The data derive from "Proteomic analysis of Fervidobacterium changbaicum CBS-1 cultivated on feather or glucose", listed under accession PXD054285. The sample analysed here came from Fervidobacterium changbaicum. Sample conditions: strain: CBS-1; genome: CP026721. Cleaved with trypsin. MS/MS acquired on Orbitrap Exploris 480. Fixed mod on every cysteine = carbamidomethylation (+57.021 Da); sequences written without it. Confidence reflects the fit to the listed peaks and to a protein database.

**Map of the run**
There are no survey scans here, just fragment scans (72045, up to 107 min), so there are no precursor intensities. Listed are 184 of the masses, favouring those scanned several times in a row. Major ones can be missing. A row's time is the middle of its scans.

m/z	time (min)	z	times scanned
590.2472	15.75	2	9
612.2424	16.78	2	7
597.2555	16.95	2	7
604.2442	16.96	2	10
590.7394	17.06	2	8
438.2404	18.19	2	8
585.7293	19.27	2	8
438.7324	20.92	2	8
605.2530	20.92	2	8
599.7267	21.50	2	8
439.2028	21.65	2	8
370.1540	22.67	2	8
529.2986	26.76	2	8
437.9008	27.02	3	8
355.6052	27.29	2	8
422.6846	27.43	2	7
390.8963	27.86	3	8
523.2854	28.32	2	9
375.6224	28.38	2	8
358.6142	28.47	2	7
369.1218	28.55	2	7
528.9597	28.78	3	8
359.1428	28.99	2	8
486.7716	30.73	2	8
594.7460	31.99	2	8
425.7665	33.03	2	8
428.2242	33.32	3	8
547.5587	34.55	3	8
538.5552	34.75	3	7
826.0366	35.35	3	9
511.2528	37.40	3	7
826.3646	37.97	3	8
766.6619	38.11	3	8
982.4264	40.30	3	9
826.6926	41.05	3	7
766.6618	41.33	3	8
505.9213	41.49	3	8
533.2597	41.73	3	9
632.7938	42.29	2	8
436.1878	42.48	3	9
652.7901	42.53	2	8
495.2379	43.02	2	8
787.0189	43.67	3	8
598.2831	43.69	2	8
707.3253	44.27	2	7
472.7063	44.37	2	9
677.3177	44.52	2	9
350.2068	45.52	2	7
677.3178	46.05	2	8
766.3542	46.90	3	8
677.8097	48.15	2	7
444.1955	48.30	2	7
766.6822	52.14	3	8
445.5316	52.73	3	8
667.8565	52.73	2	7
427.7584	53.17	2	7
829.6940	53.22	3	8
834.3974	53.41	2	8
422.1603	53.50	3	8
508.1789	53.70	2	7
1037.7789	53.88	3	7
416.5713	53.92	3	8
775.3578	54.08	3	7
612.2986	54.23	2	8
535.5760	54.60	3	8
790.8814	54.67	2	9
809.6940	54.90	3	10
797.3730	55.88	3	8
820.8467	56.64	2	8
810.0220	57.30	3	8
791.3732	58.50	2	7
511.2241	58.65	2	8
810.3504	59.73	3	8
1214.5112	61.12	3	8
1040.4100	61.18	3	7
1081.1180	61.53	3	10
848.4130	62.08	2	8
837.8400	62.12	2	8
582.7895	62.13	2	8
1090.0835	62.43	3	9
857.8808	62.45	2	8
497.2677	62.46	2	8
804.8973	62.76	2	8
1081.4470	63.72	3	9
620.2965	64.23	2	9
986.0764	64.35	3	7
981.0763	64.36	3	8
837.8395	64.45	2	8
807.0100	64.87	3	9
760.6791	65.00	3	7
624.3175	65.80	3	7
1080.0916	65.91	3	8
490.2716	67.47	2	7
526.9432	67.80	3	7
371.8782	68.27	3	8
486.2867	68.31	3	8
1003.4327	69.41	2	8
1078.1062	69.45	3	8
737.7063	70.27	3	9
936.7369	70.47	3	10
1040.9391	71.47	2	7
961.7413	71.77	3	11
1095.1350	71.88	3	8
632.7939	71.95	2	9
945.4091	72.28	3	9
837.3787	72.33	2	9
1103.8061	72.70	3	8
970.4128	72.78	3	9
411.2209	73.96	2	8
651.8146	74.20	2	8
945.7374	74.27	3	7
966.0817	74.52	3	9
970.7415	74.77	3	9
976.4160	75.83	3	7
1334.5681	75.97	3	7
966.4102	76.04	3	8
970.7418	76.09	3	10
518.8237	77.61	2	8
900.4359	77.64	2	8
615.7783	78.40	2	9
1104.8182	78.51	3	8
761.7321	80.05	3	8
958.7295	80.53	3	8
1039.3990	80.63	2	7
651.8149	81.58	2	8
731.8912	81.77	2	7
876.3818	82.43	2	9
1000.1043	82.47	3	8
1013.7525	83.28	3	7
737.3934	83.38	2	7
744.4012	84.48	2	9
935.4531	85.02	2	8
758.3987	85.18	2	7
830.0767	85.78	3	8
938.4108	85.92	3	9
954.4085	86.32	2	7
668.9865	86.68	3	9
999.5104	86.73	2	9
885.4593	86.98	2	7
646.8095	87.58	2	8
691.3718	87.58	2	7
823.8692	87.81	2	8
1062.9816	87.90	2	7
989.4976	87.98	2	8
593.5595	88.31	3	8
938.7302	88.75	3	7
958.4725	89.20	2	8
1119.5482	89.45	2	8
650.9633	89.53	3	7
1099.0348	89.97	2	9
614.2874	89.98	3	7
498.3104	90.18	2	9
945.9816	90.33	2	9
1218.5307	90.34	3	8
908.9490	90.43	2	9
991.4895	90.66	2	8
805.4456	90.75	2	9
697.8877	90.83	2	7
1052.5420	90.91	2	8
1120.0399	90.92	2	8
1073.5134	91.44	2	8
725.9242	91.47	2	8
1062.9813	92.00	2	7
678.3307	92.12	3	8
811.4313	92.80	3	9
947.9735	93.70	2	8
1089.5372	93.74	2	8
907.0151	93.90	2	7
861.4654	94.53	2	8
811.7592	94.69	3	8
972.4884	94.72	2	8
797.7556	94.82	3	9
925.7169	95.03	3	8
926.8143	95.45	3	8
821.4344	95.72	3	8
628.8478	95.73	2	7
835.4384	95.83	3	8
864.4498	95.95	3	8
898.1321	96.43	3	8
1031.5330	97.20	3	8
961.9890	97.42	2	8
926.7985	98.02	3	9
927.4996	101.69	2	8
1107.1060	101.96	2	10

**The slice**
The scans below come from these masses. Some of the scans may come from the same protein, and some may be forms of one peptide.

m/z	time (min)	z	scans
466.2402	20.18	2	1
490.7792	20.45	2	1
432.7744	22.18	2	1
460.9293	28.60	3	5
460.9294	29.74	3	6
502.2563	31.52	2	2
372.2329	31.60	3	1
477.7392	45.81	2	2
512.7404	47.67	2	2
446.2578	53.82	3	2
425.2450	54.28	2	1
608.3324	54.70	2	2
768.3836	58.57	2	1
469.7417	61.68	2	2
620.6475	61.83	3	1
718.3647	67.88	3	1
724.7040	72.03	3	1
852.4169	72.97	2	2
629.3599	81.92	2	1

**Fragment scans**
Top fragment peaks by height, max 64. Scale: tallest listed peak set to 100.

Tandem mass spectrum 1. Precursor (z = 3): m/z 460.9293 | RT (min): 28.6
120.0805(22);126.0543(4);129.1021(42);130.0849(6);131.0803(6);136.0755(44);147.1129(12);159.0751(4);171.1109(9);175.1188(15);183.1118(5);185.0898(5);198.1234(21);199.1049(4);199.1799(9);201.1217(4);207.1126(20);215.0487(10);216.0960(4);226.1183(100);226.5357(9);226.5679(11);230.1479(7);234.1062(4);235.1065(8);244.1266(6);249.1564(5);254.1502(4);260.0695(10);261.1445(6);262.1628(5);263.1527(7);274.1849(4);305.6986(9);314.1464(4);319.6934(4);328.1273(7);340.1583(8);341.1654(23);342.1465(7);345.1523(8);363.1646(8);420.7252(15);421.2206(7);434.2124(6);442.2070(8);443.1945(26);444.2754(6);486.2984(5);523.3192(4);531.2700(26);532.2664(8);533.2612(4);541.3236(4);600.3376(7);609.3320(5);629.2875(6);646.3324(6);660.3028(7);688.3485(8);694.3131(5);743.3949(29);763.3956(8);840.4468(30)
Peak assignments:
m/z 129.1021: y1-H2O
m/z 130.0849: y1-NH3
m/z 147.1129: y1
m/z 171.1109: a2
m/z 199.1049: b2
m/z 262.1628: b5-H2O(2+)
m/z 319.6934: b6(2+)
m/z 420.7252: y7(2+)
m/z 523.3192: b5-H2O
m/z 541.3236: b5
m/z 609.3320: b11-NH3(2+)
m/z 646.3324: y5
m/z 743.3949: y6
m/z 840.4468: y7
Proposed peptide: PTTKLPPEEQLK
Match confidence: 90%

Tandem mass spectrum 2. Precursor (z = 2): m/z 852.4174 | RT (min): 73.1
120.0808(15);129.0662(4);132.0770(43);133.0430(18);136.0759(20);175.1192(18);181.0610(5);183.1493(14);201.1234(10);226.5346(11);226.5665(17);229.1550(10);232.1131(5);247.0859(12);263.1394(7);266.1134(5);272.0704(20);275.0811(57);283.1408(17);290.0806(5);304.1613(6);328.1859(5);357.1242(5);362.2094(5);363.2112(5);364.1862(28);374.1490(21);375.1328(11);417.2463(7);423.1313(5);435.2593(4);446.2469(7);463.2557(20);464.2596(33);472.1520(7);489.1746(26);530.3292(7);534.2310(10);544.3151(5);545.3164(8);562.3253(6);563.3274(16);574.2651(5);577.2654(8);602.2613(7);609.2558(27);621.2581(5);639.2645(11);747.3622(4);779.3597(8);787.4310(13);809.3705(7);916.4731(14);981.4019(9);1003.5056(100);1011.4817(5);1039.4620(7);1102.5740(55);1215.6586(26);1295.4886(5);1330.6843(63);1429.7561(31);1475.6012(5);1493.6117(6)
Peak assignments:
m/z 133.0430: C(cam) immonium
m/z 175.1192: y1
m/z 247.0859: a2
m/z 275.0811: b2
m/z 304.1613: y2
m/z 328.1859: VDL internal
m/z 357.1242: b3-NH3
m/z 374.1490: b3
m/z 375.1328: CVD internal
m/z 417.2463: y3
m/z 472.1520: b4-NH3
m/z 489.1746: b4
m/z 530.3292: y4
m/z 574.2651: a5
m/z 602.2613: b5
m/z 787.4310: y6
m/z 916.4731: y7
m/z 1003.5056: y8
m/z 1102.5740: y9
m/z 1215.6586: y10
m/z 1330.6843: y11
m/z 1429.7561: y12
Proposed peptide: NCVDLVSEQELLER
Match confidence: 99%

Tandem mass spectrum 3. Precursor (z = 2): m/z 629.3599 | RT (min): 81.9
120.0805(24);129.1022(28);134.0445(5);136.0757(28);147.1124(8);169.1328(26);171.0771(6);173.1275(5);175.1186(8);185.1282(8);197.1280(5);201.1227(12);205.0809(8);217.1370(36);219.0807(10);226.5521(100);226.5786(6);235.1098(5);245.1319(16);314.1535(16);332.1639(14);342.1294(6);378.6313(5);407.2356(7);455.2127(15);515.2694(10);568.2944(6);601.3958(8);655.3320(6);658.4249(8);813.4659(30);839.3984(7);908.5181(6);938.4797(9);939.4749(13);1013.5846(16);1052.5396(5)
Peak assignments:
m/z 129.1022: y1-H2O
m/z 147.1124: y1
m/z 217.1370: a2
m/z 245.1319: b2
m/z 314.1535: b3-H2O
m/z 332.1639: b3
m/z 342.1294: PDE internal
m/z 407.2356: y7(2+)
m/z 455.2127: IPDE internal
m/z 568.2944: PDELI internal
m/z 601.3958: y5
m/z 813.4659: y7
m/z 1013.5846: y9
Proposed peptide: IMSIPDELIVK
Match confidence: 98%

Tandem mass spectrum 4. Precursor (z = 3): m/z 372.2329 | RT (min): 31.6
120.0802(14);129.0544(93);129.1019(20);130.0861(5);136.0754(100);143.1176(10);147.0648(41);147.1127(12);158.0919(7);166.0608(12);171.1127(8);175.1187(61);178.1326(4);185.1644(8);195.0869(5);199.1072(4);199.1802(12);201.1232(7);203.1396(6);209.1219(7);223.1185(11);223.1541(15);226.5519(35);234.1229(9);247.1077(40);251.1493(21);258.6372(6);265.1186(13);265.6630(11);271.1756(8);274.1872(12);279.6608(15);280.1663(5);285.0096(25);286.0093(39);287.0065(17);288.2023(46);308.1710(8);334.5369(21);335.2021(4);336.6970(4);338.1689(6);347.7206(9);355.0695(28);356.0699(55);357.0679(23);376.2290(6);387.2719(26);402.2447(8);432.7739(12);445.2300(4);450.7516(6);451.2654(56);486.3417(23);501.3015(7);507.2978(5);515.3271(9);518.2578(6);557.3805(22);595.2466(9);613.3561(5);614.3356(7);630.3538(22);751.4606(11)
Peak assignments:
m/z 158.0919: y1-NH3
m/z 175.1187: y1
m/z 223.1541: a2
m/z 251.1493: b2
m/z 271.1756: y2-NH3
m/z 279.6608: b5(2+)
m/z 288.2023: y2
m/z 308.1710: HLG internal
m/z 334.5369: y9(3+)
m/z 347.7206: y6(2+)
m/z 376.2290: y7(2+)
m/z 387.2719: y3
m/z 432.7739: y8(2+)
m/z 445.2300: HLGH internal
m/z 486.3417: y4
m/z 501.3015: y9(2+)
m/z 557.3805: y5
m/z 751.4606: y7
Proposed peptide: LHLGHAVVLR
Match confidence: 99%

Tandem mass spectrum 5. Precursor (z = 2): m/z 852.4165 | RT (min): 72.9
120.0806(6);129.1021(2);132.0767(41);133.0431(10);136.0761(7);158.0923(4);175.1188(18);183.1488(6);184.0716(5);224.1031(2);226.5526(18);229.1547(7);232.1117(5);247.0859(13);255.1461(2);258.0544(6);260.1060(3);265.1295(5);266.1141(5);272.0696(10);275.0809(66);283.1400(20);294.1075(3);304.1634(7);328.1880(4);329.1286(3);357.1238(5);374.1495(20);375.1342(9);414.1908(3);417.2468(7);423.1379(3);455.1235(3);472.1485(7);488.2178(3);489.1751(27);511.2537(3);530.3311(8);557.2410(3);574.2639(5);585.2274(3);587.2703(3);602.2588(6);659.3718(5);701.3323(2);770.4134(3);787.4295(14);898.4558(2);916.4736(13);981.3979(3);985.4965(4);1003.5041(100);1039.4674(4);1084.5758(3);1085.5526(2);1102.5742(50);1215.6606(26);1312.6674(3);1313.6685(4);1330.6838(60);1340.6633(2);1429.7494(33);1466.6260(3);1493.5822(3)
Same precursor as scan 2 and at about the same time. The peaks in common include that scan's y4, y6, y7, y8, y9, y10, y11 and y12.
Peak assignments:
m/z 133.0431: C(cam) immonium
m/z 158.0923: y1-NH3
m/z 175.1188: y1
m/z 232.1117: CV-CO internal
m/z 247.0859: a2
m/z 258.0544: b2-NH3
m/z 260.1060: CV internal
m/z 275.0809: b2
m/z 304.1634: y2
m/z 328.1880: VDL internal
m/z 357.1238: b3-NH3
m/z 374.1495: b3
m/z 375.1342: CVD internal
m/z 417.2468: y3
m/z 472.1485: b4-NH3
m/z 488.2178: CVDL internal
m/z 489.1751: b4
m/z 530.3311: y4
m/z 574.2639: a5
m/z 585.2274: b5-NH3
m/z 602.2588: b5
m/z 659.3718: y5
m/z 701.3323: b6
m/z 770.4134: y6-NH3
m/z 787.4295: y6
m/z 898.4558: y7-H2O
m/z 916.4736: y7
m/z 985.4965: y8-H2O
m/z 1003.5041: y8
m/z 1084.5758: y9-H2O
m/z 1085.5526: y9-NH3
m/z 1102.5742: y9
m/z 1215.6606: y10
m/z 1312.6674: y11-H2O
m/z 1313.6685: y11-NH3
m/z 1330.6838: y11
m/z 1429.7494: y12
Proposed peptide: NCVDLVSEQELLER
Match confidence: 99%

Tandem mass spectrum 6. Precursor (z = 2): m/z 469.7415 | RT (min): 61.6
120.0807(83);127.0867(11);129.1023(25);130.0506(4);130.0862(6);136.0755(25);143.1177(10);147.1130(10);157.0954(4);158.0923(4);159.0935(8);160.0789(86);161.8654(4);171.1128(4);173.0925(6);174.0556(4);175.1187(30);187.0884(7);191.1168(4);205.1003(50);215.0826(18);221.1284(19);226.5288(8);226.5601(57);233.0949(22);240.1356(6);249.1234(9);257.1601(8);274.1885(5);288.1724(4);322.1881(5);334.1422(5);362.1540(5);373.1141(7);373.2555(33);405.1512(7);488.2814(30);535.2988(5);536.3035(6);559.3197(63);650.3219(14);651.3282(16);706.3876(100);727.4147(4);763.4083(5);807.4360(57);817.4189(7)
Peak assignments:
m/z 120.0807: F immonium
m/z 158.0923: y1-NH3
m/z 175.1187: y1
m/z 205.1003: a2
m/z 215.0826: b2-H2O
m/z 221.1284: TF-CO internal
m/z 233.0949: b2
m/z 249.1234: TF internal
m/z 257.1601: y2-NH3
m/z 274.1885: y2
m/z 334.1422: FAD internal
m/z 362.1540: b3-H2O
m/z 373.2555: y3
m/z 488.2814: y4
m/z 559.3197: y5
m/z 706.3876: y6
m/z 807.4360: y7
Proposed peptide: MTFADVVR
Match confidence: 99%

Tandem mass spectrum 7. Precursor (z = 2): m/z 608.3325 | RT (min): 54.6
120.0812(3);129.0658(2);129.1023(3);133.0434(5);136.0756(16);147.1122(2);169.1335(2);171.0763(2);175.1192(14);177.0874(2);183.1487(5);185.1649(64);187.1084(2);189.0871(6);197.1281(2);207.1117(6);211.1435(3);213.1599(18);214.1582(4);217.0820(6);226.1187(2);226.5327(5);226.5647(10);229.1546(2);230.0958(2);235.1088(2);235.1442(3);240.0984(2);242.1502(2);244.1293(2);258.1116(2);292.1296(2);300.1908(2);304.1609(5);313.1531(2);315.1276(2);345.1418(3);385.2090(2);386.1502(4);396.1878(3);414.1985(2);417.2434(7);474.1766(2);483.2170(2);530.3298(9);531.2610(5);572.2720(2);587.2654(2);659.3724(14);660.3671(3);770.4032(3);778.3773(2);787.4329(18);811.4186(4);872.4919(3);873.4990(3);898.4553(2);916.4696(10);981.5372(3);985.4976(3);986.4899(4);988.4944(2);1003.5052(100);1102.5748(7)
Compared with scan 5, the neutral mass is about 488.17 Da lighter. Shared peaks include scan 5's y2, y3, y4, y5, y6, y7, y8 and y9. Moved by the same mass: that scan's b6 to 213.1599 (b2 here).
Peak assignments:
m/z 175.1192: y1
m/z 185.1649: a2
m/z 187.1084: VS internal
m/z 189.0871: SE-CO internal
m/z 213.1599: b2
m/z 217.0820: SE internal
m/z 300.1908: b3
m/z 304.1609: y2
m/z 345.1418: SEQ internal
m/z 417.2434: y3
m/z 530.3298: y4
m/z 659.3724: y5
m/z 770.4032: y6-NH3
m/z 787.4329: y6
m/z 898.4553: y7-H2O
m/z 916.4696: y7
m/z 985.4976: y8-H2O
m/z 1003.5052: y8
m/z 1102.5748: y9
Proposed peptide: LVSEQELLER
Match confidence: 99%

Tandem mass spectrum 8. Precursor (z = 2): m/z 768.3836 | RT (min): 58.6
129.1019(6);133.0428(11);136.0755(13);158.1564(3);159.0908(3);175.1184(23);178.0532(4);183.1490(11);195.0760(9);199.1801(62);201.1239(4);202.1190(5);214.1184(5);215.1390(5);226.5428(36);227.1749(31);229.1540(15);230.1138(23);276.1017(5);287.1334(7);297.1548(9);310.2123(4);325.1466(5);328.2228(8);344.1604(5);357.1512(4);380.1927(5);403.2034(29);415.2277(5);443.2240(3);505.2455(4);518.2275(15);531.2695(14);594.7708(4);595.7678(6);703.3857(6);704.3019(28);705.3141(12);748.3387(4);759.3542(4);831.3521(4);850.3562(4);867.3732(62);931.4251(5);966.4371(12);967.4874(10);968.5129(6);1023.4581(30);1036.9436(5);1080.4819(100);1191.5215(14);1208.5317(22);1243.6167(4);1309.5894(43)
Peak assignments:
m/z 136.0755: Y immonium
m/z 159.0908: W immonium
m/z 175.1184: y1
m/z 199.1801: a2
m/z 202.1190: TQ-CO internal
m/z 214.1184: GGV internal
m/z 215.1390: IT internal
m/z 227.1749: b2
m/z 230.1138: TQ internal
m/z 287.1334: TQG internal
m/z 310.2123: b3-H2O
m/z 328.2228: b3
m/z 403.2034: y3
m/z 518.2275: y4
m/z 595.7678: y10-H2O(2+)
m/z 704.3019: y5
m/z 850.3562: y6-NH3
m/z 867.3732: y6
m/z 966.4371: y7
m/z 1023.4581: y8
m/z 1080.4819: y9
m/z 1191.5215: y10-NH3
m/z 1208.5317: y10
m/z 1309.5894: y11
Proposed peptide: LITQGGVYWDNNR
Match confidence: 99%

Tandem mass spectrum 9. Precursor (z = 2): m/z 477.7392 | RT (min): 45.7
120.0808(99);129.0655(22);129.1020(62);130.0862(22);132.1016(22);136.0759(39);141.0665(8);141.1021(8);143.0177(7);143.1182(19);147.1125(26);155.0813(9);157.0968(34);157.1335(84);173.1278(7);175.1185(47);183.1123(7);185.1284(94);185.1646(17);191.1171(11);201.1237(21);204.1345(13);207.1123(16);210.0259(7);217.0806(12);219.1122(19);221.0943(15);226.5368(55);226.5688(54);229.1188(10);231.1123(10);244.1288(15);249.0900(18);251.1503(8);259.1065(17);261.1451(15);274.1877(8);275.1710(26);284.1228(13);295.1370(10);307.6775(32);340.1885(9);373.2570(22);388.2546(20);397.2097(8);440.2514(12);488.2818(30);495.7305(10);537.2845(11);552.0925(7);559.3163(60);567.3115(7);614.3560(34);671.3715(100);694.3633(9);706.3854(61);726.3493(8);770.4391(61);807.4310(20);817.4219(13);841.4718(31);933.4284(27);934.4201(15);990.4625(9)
Against scan 6, the neutral mass is about 16.00 Da heavier. The peaks in common include that scan's y1, y2, y3, y4, y5, y6 and y7. Shifted by that mass: that scan's b2 to 249.0900.
Peak assignments:
m/z 120.0808: F immonium
m/z 175.1185: y1
m/z 221.0943: a2
m/z 249.0900: b2
m/z 274.1877: y2
m/z 373.2570: y3
m/z 488.2818: y4
m/z 559.3163: y5
m/z 706.3854: y6
m/z 807.4310: y7
Proposed peptide: M[Oxidation]TFADVVR
Match confidence: 99%
Likely also present: LAVGPELAGK (2+, m/z 477.78): y1 147.1125, b2 185.1284, y2 204.1345, y3 275.1710, y4 388.2546, b6 567.3115, y7 671.3715, y8 770.4391, y9 841.4718

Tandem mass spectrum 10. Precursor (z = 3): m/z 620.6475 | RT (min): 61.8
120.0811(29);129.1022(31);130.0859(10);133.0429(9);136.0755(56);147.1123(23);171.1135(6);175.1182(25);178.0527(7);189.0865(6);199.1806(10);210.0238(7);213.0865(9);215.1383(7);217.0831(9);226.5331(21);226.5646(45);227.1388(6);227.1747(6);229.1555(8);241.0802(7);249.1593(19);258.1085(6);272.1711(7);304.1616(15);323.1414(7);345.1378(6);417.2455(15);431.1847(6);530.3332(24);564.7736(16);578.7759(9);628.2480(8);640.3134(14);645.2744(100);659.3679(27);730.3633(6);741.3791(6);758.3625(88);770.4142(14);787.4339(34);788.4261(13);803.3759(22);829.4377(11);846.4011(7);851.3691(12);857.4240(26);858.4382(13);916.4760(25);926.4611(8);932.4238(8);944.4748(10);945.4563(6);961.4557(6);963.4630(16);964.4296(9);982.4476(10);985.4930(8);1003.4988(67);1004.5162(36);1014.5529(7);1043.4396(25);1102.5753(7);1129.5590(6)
Relative to scan 2, this peptide measures about 156.10 Da heavier. Recurring here: that scan's y1, y2, y3, y4, y6, y7, y8 and y9. Shifted by that mass: scan 2's b2 to 431.1847 (b3 here), b4 to 645.2744 (b5 here), b5 to 758.3625 (b6 here).
Peak assignments:
m/z 133.0429: C(cam) immonium
m/z 175.1182: y1
m/z 189.0865: SE-CO internal
m/z 199.1806: LL-CO internal
m/z 217.0831: SE internal
m/z 227.1747: LL internal
m/z 258.1085: EQ internal
m/z 304.1616: y2
m/z 323.1414: b5(2+)
m/z 345.1378: SEQ internal
m/z 417.2455: y3
m/z 431.1847: b3
m/z 530.3332: y4
m/z 628.2480: b5-NH3
m/z 645.2744: b5
m/z 659.3679: y5
m/z 730.3633: a6
m/z 758.3625: b6
m/z 770.4142: y6-NH3
m/z 787.4339: y6
m/z 829.4377: a7
m/z 857.4240: b7
m/z 916.4760: y7
m/z 926.4611: b8-H2O
m/z 944.4748: b8
m/z 985.4930: y8-H2O
m/z 1003.4988: y8
m/z 1102.5753: y9
Proposed peptide: RNCVDLVSEQELLER
Match confidence: 99%

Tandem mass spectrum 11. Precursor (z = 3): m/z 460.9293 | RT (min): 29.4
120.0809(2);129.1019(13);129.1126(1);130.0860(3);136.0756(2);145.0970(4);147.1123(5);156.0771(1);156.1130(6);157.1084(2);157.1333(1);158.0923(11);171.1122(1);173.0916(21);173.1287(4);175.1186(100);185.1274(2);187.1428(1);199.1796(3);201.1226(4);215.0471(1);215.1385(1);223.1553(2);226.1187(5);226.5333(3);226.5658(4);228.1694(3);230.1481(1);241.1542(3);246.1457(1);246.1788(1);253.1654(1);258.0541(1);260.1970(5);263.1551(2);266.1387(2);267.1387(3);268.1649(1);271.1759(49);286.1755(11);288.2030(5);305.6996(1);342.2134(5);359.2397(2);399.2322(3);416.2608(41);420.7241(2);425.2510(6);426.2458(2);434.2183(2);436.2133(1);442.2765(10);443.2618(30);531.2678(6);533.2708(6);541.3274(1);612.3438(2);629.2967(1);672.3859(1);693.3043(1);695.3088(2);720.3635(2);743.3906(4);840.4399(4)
Same precursor as scan 1. Shared peaks include scan 1's b5, y1, y6, y7 and y7(2+).
Peak assignments:
m/z 129.1019: y1-H2O
m/z 130.0860: y1-NH3
m/z 147.1123: y1
m/z 171.1122: a2
m/z 260.1970: y2
m/z 271.1759: b5(2+)
m/z 420.7241: y7(2+)
m/z 541.3274: b5
m/z 743.3906: y6
m/z 840.4399: y7
Proposed peptide: PTTKLPPEEQLK
Match confidence: 90%

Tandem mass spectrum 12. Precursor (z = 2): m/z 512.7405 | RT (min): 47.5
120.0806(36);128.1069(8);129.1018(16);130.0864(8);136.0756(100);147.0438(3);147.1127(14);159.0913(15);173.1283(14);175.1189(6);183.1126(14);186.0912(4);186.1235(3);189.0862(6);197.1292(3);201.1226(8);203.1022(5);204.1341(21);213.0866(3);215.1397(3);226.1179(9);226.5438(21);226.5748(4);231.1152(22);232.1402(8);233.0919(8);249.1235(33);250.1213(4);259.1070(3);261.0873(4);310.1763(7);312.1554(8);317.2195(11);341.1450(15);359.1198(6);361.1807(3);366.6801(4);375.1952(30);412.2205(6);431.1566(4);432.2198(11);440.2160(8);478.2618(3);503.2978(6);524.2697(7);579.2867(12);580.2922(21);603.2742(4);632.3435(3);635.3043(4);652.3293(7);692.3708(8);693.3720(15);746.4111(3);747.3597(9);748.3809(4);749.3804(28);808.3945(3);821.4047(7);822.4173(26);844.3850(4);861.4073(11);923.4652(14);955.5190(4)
Peak assignments:
m/z 129.1018: y1-H2O
m/z 130.0864: y1-NH3
m/z 136.0756: Y immonium
m/z 147.1127: y1
m/z 159.0913: W immonium
m/z 186.1235: y2-H2O
m/z 204.1341: y2
m/z 250.1213: a2
m/z 261.0873: b2-NH3
m/z 317.2195: y3
m/z 359.1198: NDE internal
m/z 431.1566: DEW internal
m/z 503.2978: y4
m/z 632.3435: y5
m/z 747.3597: y6
m/z 844.3850: y7-NH3
m/z 861.4073: y7
Proposed peptide: YNDEWLGK
Match confidence: 99%
Likely also present: VTELFAEGR (2+, m/z 511.27): y1 175.1189, b2 201.1226, y2 232.1402, y3 361.1807, y4 432.2198, y5 579.2867, y6 692.3708

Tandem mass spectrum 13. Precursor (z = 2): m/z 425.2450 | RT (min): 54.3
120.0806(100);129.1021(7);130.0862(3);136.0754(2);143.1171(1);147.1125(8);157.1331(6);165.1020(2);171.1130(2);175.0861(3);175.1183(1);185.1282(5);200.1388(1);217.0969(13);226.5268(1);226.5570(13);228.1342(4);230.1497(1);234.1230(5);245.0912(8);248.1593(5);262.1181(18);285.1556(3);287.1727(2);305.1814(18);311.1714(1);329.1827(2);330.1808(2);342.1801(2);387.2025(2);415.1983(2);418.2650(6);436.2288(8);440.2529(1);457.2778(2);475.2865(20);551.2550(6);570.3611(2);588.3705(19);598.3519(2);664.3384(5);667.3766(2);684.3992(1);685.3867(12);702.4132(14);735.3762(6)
Peak assignments:
m/z 120.0806: F immonium
m/z 129.1021: y1-H2O
m/z 130.0862: y1-NH3
m/z 143.1171: LG-CO internal
m/z 147.1125: y1
m/z 171.1130: LG internal
m/z 200.1388: NL-CO internal
m/z 228.1342: NL internal
m/z 230.1497: y2-H2O
m/z 234.1230: a2
m/z 245.0912: b2-NH3
m/z 248.1593: y2
m/z 262.1181: b2
m/z 285.1556: NLG internal
m/z 287.1727: y3-H2O
m/z 305.1814: y3
m/z 329.1827: GIGT internal
m/z 415.1983: b4-NH3
m/z 418.2650: y4
m/z 457.2778: y5-H2O
m/z 475.2865: y5
m/z 570.3611: y6-H2O
m/z 588.3705: y6
m/z 684.3992: y7-H2O
m/z 685.3867: y7-NH3
m/z 702.4132: y7
Proposed peptide: FNLGIGTK
Match confidence: 99%

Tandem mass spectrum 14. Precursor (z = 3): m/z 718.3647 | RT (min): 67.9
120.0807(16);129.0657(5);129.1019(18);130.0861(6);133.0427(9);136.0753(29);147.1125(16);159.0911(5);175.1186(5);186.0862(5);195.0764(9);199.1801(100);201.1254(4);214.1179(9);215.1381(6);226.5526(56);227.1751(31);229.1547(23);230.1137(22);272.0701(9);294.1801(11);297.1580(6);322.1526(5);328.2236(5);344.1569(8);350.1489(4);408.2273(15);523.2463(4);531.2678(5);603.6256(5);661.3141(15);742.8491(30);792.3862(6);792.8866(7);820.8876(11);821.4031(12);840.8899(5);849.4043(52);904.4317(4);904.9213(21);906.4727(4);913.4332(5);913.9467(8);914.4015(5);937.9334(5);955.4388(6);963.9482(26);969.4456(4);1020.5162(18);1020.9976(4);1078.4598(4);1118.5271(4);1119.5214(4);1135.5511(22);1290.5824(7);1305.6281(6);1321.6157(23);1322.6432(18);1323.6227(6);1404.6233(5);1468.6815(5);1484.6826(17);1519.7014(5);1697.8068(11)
Relative to scan 8, this peptide measures about 617.32 Da heavier. The peaks in common include scan 8's b2 and b3. Shifted by that mass: scan 8's y3 to 1020.5162 (y8 here), y4 to 1135.5511 (y9 here), y5 to 1321.6157 (y10 here), y6 to 1484.6826 (y11 here), y9 to 1697.8068 (y14 here).
Peak assignments:
m/z 120.0807: F immonium
m/z 129.1019: y1-H2O
m/z 130.0861: y1-NH3
m/z 136.0753: Y immonium
m/z 147.1125: y1
m/z 159.0911: W immonium
m/z 186.0862: QG internal
m/z 199.1801: a2
m/z 214.1179: GGV internal
m/z 215.1381: IT internal
m/z 227.1751: b2
m/z 230.1137: TQ internal
m/z 294.1801: y2
m/z 322.1526: YW-CO internal
m/z 328.2236: b3
m/z 344.1569: TQGG internal
m/z 350.1489: YW internal
m/z 408.2273: y3
m/z 523.2463: y4
m/z 661.3141: y10(2+)
m/z 742.8491: y11(2+)
m/z 792.3862: y12(2+)
m/z 792.8866: y12(2+) isotope
m/z 820.8876: y13(2+)
m/z 840.8899: y14-NH3(2+)
m/z 849.4043: y14(2+)
m/z 904.4317: y15-H2O(2+)
m/z 904.9213: y15-NH3(2+)
m/z 906.4727: y7
m/z 913.4332: y15(2+)
m/z 955.4388: y16-NH3(2+)
m/z 963.9482: y16(2+)
m/z 1020.5162: y8
m/z 1118.5271: y9-NH3
m/z 1119.5214: y9-NH3 isotope
m/z 1135.5511: y9
m/z 1321.6157: y10
m/z 1484.6826: y11
m/z 1697.8068: y14
Proposed peptide: LITQGGVYWDNNRIDNFK
Match confidence: 99%

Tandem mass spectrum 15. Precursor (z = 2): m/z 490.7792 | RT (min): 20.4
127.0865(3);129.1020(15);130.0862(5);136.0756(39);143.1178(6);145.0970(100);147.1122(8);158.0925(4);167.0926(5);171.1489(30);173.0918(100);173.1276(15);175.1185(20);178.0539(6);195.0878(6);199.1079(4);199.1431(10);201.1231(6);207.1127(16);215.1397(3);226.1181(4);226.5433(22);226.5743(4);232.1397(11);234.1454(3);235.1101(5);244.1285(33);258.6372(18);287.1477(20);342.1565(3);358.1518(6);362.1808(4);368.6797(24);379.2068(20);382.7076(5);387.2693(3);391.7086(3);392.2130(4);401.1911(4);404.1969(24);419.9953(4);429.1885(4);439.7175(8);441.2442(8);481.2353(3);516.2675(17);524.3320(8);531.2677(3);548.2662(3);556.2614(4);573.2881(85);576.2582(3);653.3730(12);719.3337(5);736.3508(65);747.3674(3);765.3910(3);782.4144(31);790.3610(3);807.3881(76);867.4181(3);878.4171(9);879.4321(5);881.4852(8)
Peak assignments:
m/z 158.0925: y1-NH3
m/z 171.1489: a2
m/z 175.1185: y1
m/z 199.1431: b2
m/z 382.7076: y6-H2O(2+)
m/z 387.2693: y3
m/z 391.7086: y6(2+)
m/z 441.2442: y7(2+)
m/z 524.3320: y4
m/z 653.3730: y5
m/z 765.3910: y6-NH3
m/z 782.4144: y6
m/z 881.4852: y7
Proposed peptide: VVEEHVLR
Match confidence: 90%

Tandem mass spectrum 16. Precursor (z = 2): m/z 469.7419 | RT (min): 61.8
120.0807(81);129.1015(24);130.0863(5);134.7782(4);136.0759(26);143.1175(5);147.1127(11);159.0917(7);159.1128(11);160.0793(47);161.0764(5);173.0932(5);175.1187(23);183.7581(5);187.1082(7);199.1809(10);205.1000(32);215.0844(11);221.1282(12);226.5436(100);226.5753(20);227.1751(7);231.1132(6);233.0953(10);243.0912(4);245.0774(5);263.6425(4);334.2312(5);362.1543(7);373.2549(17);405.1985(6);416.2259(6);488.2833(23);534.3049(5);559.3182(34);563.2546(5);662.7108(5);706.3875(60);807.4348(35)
The same precursor as scan 6 and at about the same time. Shared peaks include that scan's b2, y1, y3, y4, y5, y6 and y7.
Peak assignments:
m/z 120.0807: F immonium
m/z 175.1187: y1
m/z 205.1000: a2
m/z 215.0844: b2-H2O
m/z 233.0953: b2
m/z 362.1543: b3-H2O
m/z 373.2549: y3
m/z 488.2833: y4
m/z 559.3182: y5
m/z 706.3875: y6
m/z 807.4348: y7
Proposed peptide: MTFADVVR
Match confidence: 99%

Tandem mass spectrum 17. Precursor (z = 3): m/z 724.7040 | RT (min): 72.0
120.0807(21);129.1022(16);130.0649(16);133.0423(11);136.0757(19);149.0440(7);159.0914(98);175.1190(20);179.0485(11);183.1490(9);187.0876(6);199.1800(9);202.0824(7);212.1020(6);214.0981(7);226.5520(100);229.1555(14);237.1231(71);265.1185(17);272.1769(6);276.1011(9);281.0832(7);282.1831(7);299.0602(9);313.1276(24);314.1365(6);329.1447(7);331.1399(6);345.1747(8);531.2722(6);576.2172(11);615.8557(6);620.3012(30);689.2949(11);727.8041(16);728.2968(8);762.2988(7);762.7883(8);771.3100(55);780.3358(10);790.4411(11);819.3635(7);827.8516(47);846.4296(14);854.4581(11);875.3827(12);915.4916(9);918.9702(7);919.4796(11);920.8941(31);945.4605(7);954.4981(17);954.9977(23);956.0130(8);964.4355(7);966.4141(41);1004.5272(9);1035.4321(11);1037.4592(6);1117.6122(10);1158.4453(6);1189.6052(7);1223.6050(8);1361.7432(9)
Peak assignments:
m/z 120.0807: F immonium
m/z 136.0757: Y immonium
m/z 175.1190: y1
m/z 237.1231: a2
m/z 265.1185: b2
m/z 329.1447: AEQ internal
m/z 345.1747: DKT internal
m/z 615.8557: y10(2+)
m/z 854.4581: y14(2+)
m/z 954.4981: y16(2+)
m/z 954.9977: y16(2+) isotope
m/z 1004.5272: y8
m/z 1117.6122: y9
m/z 1361.7432: y11
Proposed peptide: TYAEQAFMILDKDKTEIR
Match confidence: 99%

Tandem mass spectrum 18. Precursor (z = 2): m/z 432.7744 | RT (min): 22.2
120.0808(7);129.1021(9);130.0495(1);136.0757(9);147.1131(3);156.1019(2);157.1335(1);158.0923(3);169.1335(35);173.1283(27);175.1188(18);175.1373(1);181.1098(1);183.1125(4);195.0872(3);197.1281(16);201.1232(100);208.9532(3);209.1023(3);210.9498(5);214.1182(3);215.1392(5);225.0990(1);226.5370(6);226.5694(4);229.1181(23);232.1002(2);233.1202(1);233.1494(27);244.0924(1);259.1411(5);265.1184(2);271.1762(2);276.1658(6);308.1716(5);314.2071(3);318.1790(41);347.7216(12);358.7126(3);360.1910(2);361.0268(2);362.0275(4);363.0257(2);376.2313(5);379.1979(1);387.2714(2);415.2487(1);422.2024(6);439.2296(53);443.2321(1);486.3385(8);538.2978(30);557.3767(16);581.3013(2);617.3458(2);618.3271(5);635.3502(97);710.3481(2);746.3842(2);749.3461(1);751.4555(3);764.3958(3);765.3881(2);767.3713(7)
Against scan 4, this peptide measures about 250.14 Da lighter. Shared peaks include that scan's y1, y3, y4, y5, y6(2+), y7 and y7(2+).
Peak assignments:
m/z 158.0923: y1-NH3
m/z 175.1188: y1
m/z 271.1762: y2-NH3
m/z 308.1716: b3
m/z 347.7216: y6(2+)
m/z 376.2313: y7(2+)
m/z 387.2714: y3
m/z 486.3385: y4
m/z 557.3767: y5
m/z 751.4555: y7
Proposed peptide: LGHAVVLR
Match confidence: 90%

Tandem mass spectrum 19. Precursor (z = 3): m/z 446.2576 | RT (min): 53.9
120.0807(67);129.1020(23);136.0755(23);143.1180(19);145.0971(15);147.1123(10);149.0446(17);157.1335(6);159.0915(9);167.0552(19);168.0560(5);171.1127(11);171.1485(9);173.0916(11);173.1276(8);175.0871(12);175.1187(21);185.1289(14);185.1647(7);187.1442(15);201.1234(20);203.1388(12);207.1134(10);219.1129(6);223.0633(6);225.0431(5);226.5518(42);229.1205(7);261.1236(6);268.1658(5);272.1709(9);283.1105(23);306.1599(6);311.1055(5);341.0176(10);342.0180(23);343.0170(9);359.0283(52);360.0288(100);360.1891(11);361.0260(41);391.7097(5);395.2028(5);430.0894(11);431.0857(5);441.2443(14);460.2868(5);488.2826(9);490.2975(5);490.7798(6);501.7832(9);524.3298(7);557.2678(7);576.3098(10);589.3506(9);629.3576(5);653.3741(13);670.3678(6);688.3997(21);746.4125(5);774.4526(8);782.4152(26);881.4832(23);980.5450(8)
Relative to scan 15, the neutral mass is about 356.21 Da heavier. The peaks in common include that scan's y1, y4, y5, y6, y6(2+), y7 and y7(2+).
Peak assignments:
m/z 145.0971: a2
m/z 173.0916: b2
m/z 175.1187: y1
m/z 268.1658: b3-H2O
m/z 391.7097: y6(2+)
m/z 441.2443: y7(2+)
m/z 490.7798: y8(2+)
m/z 524.3298: y4
m/z 653.3741: y5
m/z 782.4152: y6
m/z 881.4832: y7
m/z 980.5450: y8
Proposed peptide: ATIAVVEEHVLR
Match confidence: 99%

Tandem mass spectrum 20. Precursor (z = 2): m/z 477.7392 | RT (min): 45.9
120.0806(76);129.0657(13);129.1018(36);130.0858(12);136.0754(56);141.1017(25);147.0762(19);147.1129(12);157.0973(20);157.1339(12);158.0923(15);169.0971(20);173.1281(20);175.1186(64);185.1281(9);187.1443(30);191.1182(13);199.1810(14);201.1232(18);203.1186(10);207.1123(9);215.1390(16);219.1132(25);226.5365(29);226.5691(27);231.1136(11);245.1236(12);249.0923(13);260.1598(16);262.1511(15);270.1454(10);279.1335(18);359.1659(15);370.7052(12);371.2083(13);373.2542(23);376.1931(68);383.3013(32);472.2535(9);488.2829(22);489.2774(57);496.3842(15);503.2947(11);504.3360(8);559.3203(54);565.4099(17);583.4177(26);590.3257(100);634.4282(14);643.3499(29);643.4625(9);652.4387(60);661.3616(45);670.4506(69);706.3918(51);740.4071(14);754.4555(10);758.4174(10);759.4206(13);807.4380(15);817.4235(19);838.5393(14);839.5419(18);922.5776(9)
Same precursor as scan 9 and at about the same time. Recurring here: scan 9's b2, y1, y3, y4, y5, y6 and y7.
Peak assignments:
m/z 120.0806: F immonium
m/z 158.0923: y1-NH3
m/z 175.1186: y1
m/z 249.0923: b2
m/z 373.2542: y3
m/z 488.2829: y4
m/z 559.3203: y5
m/z 706.3918: y6
m/z 807.4380: y7
Proposed peptide: M[Oxidation]TFADVVR
Match confidence: 99%

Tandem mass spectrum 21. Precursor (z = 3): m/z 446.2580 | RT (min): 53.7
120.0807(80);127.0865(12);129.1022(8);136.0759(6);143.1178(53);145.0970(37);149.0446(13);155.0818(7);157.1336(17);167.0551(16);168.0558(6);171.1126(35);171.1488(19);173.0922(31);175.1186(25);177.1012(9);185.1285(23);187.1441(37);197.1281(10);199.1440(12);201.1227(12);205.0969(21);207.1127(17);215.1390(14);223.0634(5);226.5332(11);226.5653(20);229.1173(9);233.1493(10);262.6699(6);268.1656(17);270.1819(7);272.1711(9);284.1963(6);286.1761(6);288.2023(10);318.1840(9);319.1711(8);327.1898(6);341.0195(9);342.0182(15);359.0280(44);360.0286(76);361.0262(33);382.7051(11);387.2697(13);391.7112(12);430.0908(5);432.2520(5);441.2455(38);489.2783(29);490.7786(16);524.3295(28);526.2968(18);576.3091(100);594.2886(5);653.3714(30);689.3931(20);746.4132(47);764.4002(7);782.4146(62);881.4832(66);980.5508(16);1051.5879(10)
Same precursor as scan 19 and at about the same time. Shared peaks include that scan's y4, y5, y6, y6(2+), y7, y7(2+), y8 and y8(2+).
Peak assignments:
m/z 145.0970: a2
m/z 155.0818: b2-H2O
m/z 173.0922: b2
m/z 175.1186: y1
m/z 262.6699: y4(2+)
m/z 268.1656: b3-H2O
m/z 270.1819: AVV internal
m/z 284.1963: IAV internal
m/z 286.1761: b3
m/z 288.2023: y2
m/z 318.1840: y5-H2O(2+)
m/z 327.1898: y5(2+)
m/z 382.7051: y6-H2O(2+)
m/z 387.2697: y3
m/z 391.7112: y6(2+)
m/z 441.2455: y7(2+)
m/z 490.7786: y8(2+)
m/z 524.3295: y4
m/z 526.2968: y9(2+)
m/z 653.3714: y5
m/z 764.4002: y6-H2O
m/z 782.4146: y6
m/z 881.4832: y7
m/z 980.5508: y8
m/z 1051.5879: y9
Proposed peptide: ATIAVVEEHVLR
Match confidence: 99%

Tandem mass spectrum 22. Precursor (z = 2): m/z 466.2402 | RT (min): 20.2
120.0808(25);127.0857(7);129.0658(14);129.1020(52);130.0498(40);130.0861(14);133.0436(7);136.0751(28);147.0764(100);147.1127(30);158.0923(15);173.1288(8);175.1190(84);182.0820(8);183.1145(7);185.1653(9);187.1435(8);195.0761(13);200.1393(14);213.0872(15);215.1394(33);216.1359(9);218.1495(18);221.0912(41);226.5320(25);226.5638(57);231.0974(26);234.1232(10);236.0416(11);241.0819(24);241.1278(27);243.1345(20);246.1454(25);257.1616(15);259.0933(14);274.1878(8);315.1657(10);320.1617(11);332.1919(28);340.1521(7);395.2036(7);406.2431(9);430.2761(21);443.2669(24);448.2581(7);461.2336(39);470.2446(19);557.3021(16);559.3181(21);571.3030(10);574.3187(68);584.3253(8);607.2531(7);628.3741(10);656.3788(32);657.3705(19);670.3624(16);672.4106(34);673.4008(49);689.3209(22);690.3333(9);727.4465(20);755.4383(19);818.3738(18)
Peak assignments:
m/z 129.1020: y1-H2O
m/z 130.0861: y1-NH3
m/z 147.1127: y1
m/z 200.1393: y2-H2O
m/z 218.1495: y2
m/z 231.0974: a2
m/z 241.0819: b2-H2O
m/z 259.0933: b2
m/z 315.1657: y3-NH3
m/z 332.1919: y3
m/z 340.1521: b3-H2O
m/z 461.2336: y4
m/z 574.3187: y5
Proposed peptide: EEVLENAK
Match confidence: 99%
Likely also present: TRLEGVVR (2+, m/z 465.28): y1 175.1190, y2 274.1878, y4 430.2761, b5 557.3021, y5 559.3181, b7 755.4383

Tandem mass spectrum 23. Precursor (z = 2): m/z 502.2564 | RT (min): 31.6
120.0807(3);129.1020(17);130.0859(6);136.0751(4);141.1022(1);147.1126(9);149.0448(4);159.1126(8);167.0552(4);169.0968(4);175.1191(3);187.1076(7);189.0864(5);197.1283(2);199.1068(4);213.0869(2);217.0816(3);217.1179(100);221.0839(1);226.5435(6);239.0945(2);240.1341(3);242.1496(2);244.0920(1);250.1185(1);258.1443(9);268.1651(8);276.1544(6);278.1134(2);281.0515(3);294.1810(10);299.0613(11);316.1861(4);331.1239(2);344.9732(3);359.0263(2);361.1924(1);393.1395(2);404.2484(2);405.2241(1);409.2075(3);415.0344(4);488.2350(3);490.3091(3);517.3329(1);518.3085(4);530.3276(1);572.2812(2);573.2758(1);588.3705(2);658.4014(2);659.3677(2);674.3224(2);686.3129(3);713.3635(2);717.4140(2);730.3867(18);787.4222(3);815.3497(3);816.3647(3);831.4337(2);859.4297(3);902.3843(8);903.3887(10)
Against scan 7, the neutral mass is about 212.15 Da lighter. The peaks in common include scan 7's y1, y4, y5 and y6.
Peak assignments:
m/z 175.1191: y1
m/z 189.0864: a2
m/z 217.0816: b2
m/z 530.3276: y4
m/z 659.3677: y5
m/z 787.4222: y6
Proposed peptide: SEQELLER
Match confidence: 55%

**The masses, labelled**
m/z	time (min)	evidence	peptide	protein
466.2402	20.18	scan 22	EEVLENAK	tyrS
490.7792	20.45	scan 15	VVEEHVLR	tyrS
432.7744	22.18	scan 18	LGHAVVLR	tyrS
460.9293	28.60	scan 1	PTTKLPPEEQLK	tyrS
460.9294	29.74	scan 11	PTTKLPPEEQLK	tyrS
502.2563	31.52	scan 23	SEQELLER (uncertain)	tyrS, if the peptide is right
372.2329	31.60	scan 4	LHLGHAVVLR	tyrS
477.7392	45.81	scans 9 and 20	M[Oxidation]TFADVVR	tyrS
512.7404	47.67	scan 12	YNDEWLGK	tyrS
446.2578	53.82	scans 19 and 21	ATIAVVEEHVLR	tyrS
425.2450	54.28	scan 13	FNLGIGTK	tyrS
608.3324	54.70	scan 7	LVSEQELLER	tyrS
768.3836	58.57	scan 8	LITQGGVYWDNNR	tyrS
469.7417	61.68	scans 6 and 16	MTFADVVR	tyrS
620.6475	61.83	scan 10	RNCVDLVSEQELLER	tyrS
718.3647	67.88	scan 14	LITQGGVYWDNNRIDNFK	tyrS
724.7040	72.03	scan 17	TYAEQAFMILDKDKTEIR	tyrS
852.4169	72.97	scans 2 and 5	NCVDLVSEQELLER	tyrS
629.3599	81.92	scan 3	IMSIPDELIVK	tyrS

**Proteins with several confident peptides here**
- Scans 1, 2, 3, 4, 5, 6, 7, 8, 9, 10, 11, 12, 13, 14, 15, 16, 17, 18, 19, 20, 21 and 22: 16 peptides of Tyrosine--tRNA ligase (tyrS, A0ABX5QT31). These scans cover residues 2-13, 17-31, 51-60, 99-140, 252-262, 347-354 and 360-389 of its 404 residues. Scan 23 may belong here too.